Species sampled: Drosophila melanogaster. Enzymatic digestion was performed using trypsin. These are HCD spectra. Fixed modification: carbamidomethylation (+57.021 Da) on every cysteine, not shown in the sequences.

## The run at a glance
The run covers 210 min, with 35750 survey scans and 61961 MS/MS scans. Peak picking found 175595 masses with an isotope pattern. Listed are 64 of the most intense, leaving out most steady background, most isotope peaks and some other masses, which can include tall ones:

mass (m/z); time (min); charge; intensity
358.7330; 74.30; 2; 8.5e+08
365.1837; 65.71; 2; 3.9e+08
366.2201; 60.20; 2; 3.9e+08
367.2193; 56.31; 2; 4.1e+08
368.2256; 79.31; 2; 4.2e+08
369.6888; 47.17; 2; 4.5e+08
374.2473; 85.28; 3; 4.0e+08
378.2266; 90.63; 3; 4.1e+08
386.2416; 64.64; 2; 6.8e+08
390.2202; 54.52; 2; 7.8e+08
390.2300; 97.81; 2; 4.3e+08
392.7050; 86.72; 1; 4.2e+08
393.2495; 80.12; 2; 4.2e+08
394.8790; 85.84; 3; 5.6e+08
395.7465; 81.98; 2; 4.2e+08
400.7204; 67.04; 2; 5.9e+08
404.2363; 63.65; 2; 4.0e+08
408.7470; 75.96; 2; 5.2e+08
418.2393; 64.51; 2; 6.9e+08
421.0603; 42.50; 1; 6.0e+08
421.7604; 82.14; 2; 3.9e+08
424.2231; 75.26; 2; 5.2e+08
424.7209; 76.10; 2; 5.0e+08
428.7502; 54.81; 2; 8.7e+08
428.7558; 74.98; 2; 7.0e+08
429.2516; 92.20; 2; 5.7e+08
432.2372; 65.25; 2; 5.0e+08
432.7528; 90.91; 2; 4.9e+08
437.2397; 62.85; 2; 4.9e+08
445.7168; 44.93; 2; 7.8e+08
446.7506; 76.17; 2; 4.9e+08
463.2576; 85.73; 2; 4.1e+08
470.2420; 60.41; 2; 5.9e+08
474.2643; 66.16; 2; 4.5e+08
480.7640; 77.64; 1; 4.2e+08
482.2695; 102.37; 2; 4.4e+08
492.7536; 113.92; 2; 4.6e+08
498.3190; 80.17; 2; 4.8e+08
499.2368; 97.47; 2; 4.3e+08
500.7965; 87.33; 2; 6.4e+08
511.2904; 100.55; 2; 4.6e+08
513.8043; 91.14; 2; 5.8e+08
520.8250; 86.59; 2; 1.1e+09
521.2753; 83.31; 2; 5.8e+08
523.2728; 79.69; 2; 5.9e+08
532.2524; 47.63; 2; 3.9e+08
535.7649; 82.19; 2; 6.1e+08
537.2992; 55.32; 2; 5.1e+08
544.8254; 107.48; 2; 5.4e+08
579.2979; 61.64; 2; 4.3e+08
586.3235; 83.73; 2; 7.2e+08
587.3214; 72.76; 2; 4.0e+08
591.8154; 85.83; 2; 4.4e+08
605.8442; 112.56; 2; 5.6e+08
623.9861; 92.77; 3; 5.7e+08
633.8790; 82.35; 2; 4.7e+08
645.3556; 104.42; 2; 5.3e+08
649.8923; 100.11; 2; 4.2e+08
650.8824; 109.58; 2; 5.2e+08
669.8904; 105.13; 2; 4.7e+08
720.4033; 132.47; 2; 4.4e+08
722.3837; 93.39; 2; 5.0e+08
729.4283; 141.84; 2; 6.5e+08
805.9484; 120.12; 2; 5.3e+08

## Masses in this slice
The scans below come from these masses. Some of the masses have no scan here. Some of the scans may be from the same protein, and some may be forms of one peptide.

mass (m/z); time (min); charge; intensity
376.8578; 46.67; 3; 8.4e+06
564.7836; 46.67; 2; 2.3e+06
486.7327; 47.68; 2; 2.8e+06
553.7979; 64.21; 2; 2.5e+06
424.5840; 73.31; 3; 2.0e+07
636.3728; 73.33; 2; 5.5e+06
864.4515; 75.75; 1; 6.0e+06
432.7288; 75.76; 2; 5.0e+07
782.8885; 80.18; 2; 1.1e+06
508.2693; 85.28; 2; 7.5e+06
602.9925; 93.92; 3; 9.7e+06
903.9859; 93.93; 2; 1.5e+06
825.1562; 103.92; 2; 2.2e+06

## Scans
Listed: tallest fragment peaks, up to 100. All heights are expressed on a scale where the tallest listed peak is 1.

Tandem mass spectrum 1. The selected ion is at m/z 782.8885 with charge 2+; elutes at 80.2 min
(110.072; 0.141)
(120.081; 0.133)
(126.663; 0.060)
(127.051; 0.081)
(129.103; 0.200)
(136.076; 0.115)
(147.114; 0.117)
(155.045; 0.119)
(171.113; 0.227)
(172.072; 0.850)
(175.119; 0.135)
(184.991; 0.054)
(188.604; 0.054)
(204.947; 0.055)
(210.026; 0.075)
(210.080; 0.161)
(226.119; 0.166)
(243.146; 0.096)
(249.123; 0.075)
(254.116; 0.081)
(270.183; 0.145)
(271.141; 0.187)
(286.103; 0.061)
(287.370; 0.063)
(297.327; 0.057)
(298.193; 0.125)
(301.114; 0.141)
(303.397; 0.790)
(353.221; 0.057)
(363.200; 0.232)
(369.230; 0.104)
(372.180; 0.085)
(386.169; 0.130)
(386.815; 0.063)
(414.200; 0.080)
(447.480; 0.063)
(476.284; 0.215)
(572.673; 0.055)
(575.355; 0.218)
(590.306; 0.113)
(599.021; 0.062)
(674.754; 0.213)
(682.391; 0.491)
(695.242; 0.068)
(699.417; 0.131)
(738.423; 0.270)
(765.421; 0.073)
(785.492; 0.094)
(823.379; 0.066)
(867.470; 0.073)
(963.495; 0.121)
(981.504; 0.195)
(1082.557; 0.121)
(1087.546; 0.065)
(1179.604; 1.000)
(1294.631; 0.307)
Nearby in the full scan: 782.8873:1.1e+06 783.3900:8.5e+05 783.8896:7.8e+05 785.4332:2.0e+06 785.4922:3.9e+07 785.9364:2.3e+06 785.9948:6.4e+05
Ranking:
1) GNVDPTNEYVISTR - 99%
Ions assigned: imm. Y 136.076, b2-NH3 155.045, b2 172.072, y1 175.119, a3 243.146, b3-NH3 254.116, b3 271.141, y3 363.200, b4 386.169, y4 476.284, y5 575.355, y10^2+ 590.306, y6 738.423, y8-H2O 963.495, y8 981.504, y9 1082.557, y10 1179.604, y11 1294.631

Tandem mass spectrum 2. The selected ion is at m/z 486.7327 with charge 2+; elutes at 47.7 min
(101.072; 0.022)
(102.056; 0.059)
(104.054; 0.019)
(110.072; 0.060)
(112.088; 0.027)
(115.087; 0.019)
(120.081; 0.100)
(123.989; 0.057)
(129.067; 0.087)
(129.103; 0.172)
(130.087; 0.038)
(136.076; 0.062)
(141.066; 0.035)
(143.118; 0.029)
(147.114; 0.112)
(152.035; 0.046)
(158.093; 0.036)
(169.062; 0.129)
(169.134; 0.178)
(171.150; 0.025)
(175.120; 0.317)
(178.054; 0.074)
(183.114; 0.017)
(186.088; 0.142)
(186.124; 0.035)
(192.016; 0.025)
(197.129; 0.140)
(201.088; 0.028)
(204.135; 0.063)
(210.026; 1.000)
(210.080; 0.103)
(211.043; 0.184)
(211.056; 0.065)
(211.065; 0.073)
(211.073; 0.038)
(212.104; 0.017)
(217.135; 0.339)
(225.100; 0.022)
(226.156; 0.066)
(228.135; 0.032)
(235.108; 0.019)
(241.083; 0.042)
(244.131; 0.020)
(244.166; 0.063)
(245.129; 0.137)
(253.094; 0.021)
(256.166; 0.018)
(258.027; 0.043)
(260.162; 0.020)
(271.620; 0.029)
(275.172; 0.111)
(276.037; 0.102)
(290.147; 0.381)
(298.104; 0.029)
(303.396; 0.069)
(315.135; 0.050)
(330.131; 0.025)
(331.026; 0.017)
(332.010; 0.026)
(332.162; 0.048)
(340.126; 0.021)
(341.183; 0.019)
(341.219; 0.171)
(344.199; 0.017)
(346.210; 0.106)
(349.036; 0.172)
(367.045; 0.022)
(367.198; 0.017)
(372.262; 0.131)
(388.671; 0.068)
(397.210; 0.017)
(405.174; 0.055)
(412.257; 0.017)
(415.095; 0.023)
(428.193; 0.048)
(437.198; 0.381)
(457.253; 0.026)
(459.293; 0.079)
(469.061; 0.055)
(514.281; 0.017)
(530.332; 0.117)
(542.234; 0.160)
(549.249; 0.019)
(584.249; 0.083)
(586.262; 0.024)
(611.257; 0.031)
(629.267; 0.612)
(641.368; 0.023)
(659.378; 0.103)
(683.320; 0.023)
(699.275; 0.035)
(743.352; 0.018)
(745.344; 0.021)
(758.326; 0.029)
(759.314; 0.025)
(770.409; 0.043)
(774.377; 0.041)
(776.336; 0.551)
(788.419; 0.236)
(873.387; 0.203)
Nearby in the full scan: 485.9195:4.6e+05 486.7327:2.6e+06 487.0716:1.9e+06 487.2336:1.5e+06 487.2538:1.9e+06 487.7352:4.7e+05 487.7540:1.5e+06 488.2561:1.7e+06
Ranking:
1) VPFSHDDR - 99%
Ions assigned: imm. H 110.072, imm. R-NH3 112.088, imm. F 120.081, y1-NH3 158.093, a2 169.134, y1 175.120, b2 197.129, y4^2+ 271.620, y2 290.147, y5^2+ 315.135, internal PFS 332.162, internal SHD 340.126, b3 344.199, y6^2+ 388.671, y3 405.174, y7-H2O^2+ 428.193, y7^2+ 437.198, y4 542.234, internal PFSHD 584.249, y5-H2O 611.257, y5 629.267, b6 683.320, internal PFSHDD 699.275, y6-H2O 758.326, y6-NH3 759.314, y6 776.336, y7 873.387

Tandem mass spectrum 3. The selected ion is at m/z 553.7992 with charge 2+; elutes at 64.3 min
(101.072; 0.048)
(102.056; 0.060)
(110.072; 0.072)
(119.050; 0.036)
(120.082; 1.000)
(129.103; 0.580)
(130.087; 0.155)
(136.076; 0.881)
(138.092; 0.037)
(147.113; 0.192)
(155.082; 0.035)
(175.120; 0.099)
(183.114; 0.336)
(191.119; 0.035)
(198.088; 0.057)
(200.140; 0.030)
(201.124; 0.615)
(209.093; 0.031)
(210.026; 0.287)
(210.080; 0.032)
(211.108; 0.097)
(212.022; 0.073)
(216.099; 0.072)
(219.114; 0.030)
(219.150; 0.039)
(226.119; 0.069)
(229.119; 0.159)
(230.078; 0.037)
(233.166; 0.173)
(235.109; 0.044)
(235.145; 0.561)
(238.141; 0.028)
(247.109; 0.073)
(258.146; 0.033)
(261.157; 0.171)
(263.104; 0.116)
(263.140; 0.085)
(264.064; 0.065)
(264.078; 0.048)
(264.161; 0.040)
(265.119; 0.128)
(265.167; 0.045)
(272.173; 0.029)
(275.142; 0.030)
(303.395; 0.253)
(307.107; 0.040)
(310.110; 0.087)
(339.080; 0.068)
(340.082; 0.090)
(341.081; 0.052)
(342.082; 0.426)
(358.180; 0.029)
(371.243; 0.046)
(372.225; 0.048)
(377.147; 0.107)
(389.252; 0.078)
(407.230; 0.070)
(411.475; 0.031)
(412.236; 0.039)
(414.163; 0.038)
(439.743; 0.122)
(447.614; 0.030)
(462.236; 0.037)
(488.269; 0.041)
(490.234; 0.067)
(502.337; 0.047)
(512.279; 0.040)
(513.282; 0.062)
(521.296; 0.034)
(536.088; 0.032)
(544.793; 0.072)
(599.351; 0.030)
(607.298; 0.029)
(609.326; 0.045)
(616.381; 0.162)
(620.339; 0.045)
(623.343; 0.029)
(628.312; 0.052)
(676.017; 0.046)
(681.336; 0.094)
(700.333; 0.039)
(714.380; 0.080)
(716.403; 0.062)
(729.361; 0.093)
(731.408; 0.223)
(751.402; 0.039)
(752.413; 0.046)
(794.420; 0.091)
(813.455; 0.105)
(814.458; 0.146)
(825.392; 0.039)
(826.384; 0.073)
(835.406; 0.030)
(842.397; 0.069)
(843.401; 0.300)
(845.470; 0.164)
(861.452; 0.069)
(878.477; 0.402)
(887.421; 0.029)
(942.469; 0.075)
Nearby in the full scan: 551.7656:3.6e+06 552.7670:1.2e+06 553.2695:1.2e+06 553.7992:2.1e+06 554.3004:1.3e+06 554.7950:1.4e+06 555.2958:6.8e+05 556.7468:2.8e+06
Ranking:
1) EVFDNLKNK - 99%
Ions assigned: a1 102.056, imm. F 120.082, y1-H2O 129.103, y1-NH3 130.087, y1 147.113, a2 201.124, b2-H2O 211.108, b2 229.119, y2 261.157, b3-H2O 358.180, y3-H2O 371.243, y3-NH3 372.225, internal FDN 377.147, y3 389.252, y7^2+ 439.743, internal FDNL 490.234, y4 502.337, precursor-H2O^2+ 544.793, y5-NH3 599.351, y5 616.381, b6-H2O 700.333, y6-NH3 714.380, y6 731.408, y7-NH3 861.452, y7 878.477, b8-H2O 942.469

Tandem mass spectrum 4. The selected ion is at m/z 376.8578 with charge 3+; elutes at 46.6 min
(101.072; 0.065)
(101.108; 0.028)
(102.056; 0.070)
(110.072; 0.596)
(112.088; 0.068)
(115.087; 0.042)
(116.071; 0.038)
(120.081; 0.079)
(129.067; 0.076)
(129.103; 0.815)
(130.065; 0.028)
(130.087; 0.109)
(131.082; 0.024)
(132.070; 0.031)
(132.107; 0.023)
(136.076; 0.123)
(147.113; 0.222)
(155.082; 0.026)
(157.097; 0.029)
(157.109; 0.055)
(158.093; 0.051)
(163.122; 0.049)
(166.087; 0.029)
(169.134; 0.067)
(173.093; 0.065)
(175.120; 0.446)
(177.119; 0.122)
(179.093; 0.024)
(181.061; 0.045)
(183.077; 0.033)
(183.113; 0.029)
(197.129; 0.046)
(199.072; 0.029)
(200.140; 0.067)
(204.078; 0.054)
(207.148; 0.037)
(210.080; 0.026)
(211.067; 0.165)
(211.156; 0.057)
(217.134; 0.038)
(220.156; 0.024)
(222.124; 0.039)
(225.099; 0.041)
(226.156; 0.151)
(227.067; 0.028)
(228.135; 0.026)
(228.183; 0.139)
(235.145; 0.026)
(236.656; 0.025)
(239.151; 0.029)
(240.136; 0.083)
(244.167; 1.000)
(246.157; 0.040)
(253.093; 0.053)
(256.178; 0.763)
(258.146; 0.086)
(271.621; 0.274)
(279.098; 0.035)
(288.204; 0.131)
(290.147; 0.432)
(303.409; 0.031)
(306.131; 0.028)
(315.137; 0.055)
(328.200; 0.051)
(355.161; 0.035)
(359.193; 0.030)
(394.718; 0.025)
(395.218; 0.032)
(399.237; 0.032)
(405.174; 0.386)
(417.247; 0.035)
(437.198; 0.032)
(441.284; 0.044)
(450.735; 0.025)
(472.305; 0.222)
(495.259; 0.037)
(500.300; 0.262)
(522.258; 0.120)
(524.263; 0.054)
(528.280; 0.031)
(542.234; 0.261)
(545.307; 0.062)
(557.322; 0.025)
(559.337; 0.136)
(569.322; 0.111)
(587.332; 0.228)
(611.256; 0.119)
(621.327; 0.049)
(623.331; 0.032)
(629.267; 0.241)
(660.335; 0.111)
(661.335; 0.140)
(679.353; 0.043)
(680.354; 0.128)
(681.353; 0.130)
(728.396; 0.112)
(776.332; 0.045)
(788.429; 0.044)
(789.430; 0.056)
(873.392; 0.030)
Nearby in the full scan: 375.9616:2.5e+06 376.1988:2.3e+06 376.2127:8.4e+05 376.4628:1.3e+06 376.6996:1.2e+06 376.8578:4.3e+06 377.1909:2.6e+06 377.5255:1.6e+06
Compared with scan 2, the neutral mass is about 156.10 Da heavier. The peaks in common include scan 2's y3, y4, y4^2+, y5, y5^2+, y6, y7 and y7^2+. Moved by the same mass: that scan's b3 to 500.300 (b4 here).
Ranking:
1) RVPFSHDDR - 99%
Ions assigned: imm. H 110.072, imm. R-NH3 112.088, imm. F 120.081, y1-H2O 157.109, y1-NH3 158.093, internal VP-CO 169.134, y1 175.120, b3^2+ 177.119, internal VP 197.129, internal SH 225.099, a2 228.183, b2-NH3 239.151, internal HD 253.093, b2 256.178, y4^2+ 271.621, y2 290.147, y5-H2O^2+ 306.131, y5^2+ 315.137, y3 405.174, y7^2+ 437.198, a4 472.305, b4 500.300, y4 542.234, a5 559.337, b5-H2O 569.322, b5 587.332, y5-H2O 611.256, y5 629.267, y6 776.332, y7 873.392

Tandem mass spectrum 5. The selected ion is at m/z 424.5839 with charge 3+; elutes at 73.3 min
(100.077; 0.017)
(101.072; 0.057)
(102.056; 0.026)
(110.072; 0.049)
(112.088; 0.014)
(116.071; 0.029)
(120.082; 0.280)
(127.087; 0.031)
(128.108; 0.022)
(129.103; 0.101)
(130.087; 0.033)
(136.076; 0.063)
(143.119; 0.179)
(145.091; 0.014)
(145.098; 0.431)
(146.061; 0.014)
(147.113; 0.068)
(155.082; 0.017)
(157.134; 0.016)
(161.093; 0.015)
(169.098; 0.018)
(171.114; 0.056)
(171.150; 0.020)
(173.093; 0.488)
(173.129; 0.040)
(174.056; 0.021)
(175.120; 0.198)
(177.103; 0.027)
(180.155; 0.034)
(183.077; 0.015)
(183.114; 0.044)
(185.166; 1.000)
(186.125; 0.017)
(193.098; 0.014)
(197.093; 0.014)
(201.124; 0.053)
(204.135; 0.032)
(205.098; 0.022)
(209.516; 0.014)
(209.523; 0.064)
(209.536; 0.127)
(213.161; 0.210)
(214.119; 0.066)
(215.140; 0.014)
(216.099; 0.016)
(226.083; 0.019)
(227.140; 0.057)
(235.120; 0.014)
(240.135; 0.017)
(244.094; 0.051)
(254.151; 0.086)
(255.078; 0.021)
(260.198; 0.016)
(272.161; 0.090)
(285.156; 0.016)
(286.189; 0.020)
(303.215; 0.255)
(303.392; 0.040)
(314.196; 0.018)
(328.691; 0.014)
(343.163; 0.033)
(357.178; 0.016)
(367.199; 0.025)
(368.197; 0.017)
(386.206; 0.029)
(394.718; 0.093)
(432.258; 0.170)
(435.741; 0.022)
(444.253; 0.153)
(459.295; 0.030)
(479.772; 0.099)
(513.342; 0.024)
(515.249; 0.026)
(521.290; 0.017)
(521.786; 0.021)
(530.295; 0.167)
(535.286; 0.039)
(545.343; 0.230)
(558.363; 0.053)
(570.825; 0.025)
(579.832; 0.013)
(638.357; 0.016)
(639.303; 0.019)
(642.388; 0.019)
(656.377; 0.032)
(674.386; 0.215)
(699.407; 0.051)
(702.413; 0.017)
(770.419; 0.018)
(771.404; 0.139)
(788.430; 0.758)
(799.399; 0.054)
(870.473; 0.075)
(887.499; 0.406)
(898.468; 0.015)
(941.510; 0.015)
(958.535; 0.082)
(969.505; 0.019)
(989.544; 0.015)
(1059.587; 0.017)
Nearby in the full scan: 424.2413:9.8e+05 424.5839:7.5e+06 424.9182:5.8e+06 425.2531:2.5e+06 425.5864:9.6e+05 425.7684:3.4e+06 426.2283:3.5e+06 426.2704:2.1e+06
Ranking:
1) LVTAVNEIEKR - 99%
Ions assigned: imm. E 102.056, imm. R-NH3 112.088, internal AV-CO 143.119, internal TA-CO 145.098, internal TA-H2O 155.082, internal AV 171.114, internal TA 173.093, internal VT-CO 173.129, y1 175.120, internal VT-H2O 183.114, a2 185.166, internal VN-CO 186.125, internal VT 201.124, b2 213.161, internal VN 214.119, internal NE-CO 216.099, internal NE-H2O 226.083, internal NE 244.094, internal VTA-H2O 254.151, internal VTA 272.161, internal AVN 285.156, y2-NH3 286.189, y2 303.215, y5-H2O^2+ 328.691, internal VNE 343.163, internal NEI 357.178, y6-NH3^2+ 386.206, y6^2+ 394.718, y3 432.258, y7-NH3^2+ 435.741, y7^2+ 444.253, y8^2+ 479.772, y9-H2O^2+ 521.290, y9-NH3^2+ 521.786, y9^2+ 530.295, y4 545.343, y10-H2O^2+ 570.825, y10^2+ 579.832, y5-H2O 656.377, y5 674.386, y6-H2O 770.419, y6-NH3 771.404, y6 788.430, y7-NH3 870.473, y7 887.499, y8-NH3 941.510, y8 958.535, y9 1059.587

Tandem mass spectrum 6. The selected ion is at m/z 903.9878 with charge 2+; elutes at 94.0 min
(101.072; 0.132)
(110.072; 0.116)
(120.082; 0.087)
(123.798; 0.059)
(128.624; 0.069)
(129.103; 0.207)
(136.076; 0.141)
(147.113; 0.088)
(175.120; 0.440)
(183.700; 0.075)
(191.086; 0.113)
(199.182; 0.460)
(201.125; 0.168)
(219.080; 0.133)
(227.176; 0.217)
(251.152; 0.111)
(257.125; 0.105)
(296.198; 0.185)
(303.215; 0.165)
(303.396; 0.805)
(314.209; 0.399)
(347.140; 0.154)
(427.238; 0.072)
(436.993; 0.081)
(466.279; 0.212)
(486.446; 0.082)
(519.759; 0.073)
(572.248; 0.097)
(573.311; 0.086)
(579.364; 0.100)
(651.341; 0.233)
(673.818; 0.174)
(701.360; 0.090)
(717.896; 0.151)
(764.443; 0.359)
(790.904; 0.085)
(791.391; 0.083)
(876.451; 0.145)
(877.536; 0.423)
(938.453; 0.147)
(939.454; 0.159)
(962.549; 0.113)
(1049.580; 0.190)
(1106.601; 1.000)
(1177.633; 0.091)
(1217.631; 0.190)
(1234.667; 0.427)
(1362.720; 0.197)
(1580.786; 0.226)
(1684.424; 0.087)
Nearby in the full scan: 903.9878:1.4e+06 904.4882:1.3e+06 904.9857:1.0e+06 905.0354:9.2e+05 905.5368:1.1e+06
Ranking:
1) IISMQQGGDLGQIYKR - 99%
Ions assigned: imm. Q 101.072, imm. Y 136.076, y1 175.120, internal SM-CO 191.086, a2 199.182, internal IS 201.125, internal SM 219.080, b2 227.176, internal QQ 257.125, b3-H2O 296.198, y2 303.215, b3 314.209, internal SMQ 347.140, b4-H2O 427.238, y3 466.279, b5 573.311, y4 579.364, y6 764.443, y14^2+ 790.904, y7 877.536, y9 1049.580, y10 1106.601, y11-NH3 1217.631, y11 1234.667, y12 1362.720, y14 1580.786

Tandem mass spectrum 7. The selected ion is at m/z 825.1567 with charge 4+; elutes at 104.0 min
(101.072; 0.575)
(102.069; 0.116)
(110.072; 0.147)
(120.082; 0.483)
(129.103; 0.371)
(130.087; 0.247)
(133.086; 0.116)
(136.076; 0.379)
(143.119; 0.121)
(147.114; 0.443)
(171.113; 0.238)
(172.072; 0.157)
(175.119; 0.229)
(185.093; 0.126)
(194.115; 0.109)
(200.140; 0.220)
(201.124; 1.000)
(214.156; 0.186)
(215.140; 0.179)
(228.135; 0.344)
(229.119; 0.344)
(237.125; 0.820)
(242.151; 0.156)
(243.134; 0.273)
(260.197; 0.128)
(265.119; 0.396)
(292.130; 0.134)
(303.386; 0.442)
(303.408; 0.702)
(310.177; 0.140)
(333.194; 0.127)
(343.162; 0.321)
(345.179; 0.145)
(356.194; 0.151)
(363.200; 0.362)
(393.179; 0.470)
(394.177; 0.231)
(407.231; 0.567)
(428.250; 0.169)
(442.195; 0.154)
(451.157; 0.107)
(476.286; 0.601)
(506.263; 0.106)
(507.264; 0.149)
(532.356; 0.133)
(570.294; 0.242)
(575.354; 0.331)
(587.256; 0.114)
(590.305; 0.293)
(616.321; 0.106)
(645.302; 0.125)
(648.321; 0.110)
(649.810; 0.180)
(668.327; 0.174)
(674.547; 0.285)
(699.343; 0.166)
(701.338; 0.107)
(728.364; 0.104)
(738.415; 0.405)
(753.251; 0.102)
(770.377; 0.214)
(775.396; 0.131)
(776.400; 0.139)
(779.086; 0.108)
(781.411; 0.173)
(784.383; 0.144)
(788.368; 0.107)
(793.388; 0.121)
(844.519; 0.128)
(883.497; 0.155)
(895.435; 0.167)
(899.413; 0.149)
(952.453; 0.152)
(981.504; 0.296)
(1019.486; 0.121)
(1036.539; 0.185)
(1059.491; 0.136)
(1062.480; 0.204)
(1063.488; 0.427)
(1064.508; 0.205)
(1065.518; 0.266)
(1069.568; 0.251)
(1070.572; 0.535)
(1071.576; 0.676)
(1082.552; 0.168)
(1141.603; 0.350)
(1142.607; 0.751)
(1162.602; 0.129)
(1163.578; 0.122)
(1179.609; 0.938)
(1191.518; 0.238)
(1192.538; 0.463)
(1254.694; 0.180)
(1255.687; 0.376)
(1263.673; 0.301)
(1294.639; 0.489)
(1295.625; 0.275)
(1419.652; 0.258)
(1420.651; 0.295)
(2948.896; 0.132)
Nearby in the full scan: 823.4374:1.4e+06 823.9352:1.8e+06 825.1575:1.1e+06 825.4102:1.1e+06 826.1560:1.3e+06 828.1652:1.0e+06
Ranking:
1) KTDKHPASNFGDVSTFGNVDPTNEYVISTR with an M+1 precursor - 99%
Ions assigned: imm. H 110.072, imm. F 120.082, imm. Y 136.076, y1 175.119, b4-H2O^2+ 228.135, b3 345.179, y3 363.200, internal STFG 393.179, internal PTNE 442.195, y4 476.286, y5 575.354, y10^2+ 590.305, b12^2+ 649.810, b19^3+ 668.327, b13^2+ 699.343, y6 738.415, b15-H2O^2+ 784.383, b15^2+ 793.388, b17^2+ 895.435, b18^2+ 952.453, y8 981.504, b20^2+ 1059.491, y9-NH3 1065.518, y9 1082.552, y10 1179.609, y11 1294.639, y24^2+ 1295.625

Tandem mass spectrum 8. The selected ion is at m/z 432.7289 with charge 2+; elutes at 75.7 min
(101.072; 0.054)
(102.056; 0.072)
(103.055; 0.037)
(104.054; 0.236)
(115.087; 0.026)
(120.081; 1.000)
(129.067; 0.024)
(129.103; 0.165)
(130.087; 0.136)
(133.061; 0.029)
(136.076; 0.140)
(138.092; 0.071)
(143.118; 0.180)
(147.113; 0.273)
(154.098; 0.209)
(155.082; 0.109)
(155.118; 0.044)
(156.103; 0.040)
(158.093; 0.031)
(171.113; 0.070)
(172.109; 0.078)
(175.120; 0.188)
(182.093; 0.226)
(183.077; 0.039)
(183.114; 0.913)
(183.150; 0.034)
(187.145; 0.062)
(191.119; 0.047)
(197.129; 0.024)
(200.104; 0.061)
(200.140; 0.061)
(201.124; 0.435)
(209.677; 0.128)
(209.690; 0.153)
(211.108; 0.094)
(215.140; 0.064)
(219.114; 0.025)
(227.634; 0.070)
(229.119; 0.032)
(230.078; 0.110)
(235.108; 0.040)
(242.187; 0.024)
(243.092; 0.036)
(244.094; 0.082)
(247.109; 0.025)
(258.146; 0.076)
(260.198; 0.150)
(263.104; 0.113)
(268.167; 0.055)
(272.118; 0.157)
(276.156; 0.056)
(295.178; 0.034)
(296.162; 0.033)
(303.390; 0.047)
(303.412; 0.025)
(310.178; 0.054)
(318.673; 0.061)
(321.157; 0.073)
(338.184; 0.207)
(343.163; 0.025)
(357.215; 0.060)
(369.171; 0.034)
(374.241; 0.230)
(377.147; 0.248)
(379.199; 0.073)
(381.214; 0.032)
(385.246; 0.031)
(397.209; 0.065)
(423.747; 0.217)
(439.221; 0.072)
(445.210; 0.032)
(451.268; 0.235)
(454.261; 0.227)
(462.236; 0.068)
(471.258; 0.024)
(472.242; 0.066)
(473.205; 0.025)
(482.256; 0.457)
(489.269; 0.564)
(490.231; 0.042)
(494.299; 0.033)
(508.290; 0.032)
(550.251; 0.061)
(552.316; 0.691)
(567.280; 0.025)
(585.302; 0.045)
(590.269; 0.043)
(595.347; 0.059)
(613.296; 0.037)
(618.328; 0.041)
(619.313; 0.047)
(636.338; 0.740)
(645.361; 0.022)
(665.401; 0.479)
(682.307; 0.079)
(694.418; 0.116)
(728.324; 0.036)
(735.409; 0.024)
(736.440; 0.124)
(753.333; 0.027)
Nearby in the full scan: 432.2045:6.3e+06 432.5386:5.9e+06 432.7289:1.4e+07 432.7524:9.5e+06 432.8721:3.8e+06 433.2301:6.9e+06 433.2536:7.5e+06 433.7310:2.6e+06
Relative to scan 3, this peptide measures about 242.14 Da lighter. The peaks in common include that scan's b2 and y1. Moved by the same mass, divided by the ion's charge: that scan's y4 to 260.198 (y2 here), y5 to 374.241 (y3 here), y6 to 489.269 (y4 here), y7 to 636.338 (y5 here), y7^2+ to 318.673 (y5^2+ here).
Ranking:
1) EVFDNLK - 99%
Ions assigned: a1 102.056, imm. F 120.081, y1-H2O 129.103, y1-NH3 130.087, y1 147.113, a2 201.124, b2-H2O 211.108, b2 229.119, y2-H2O 242.187, y2 260.198, y5^2+ 318.673, internal DNL 343.163, y3-NH3 357.215, y3 374.241, internal FDN 377.147, y4-H2O 471.258, y4-NH3 472.242, b4-H2O 473.205, y4 489.269, internal FDNL 490.231, y5-H2O 618.328, y5-NH3 619.313, y5 636.338, y6 735.409
Likely interfering peptide: QAITLYR, 2+, precursor 432.75. Ions: y1 175.120, b2 200.104, y2 338.184, y3 451.268, y4 552.316, y5 665.401, y6 736.440

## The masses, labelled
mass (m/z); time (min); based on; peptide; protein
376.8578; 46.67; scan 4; RVPFSHDDR; Argk1
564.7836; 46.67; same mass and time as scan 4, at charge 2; RVPFSHDDR; Argk1
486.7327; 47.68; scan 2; VPFSHDDR; Argk1
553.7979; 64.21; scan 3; EVFDNLKNK; Argk1
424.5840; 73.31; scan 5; LVTAVNEIEKR; Argk1
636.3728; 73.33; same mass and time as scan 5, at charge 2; LVTAVNEIEKR; Argk1
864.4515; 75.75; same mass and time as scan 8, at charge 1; EVFDNLK; Argk1
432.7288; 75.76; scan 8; EVFDNLK; Argk1
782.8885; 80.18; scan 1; GNVDPTNEYVISTR; Argk1
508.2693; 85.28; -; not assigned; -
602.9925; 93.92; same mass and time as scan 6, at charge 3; IISMQQGGDLGQIYKR; Argk1
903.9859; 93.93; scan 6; IISMQQGGDLGQIYKR; Argk1
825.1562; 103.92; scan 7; KTDKHPASNFGDVSTFGNVDPTNEYVISTR with an M+1 precursor; Argk1

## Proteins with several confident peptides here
- Scans 1, 2, 3, 4, 5, 6, 7 and 8: 8 peptides of Arginine kinase 1 (Argk1, P48610). These scans cover residues 33-41, 95-124 and 230-264 of its 356 residues.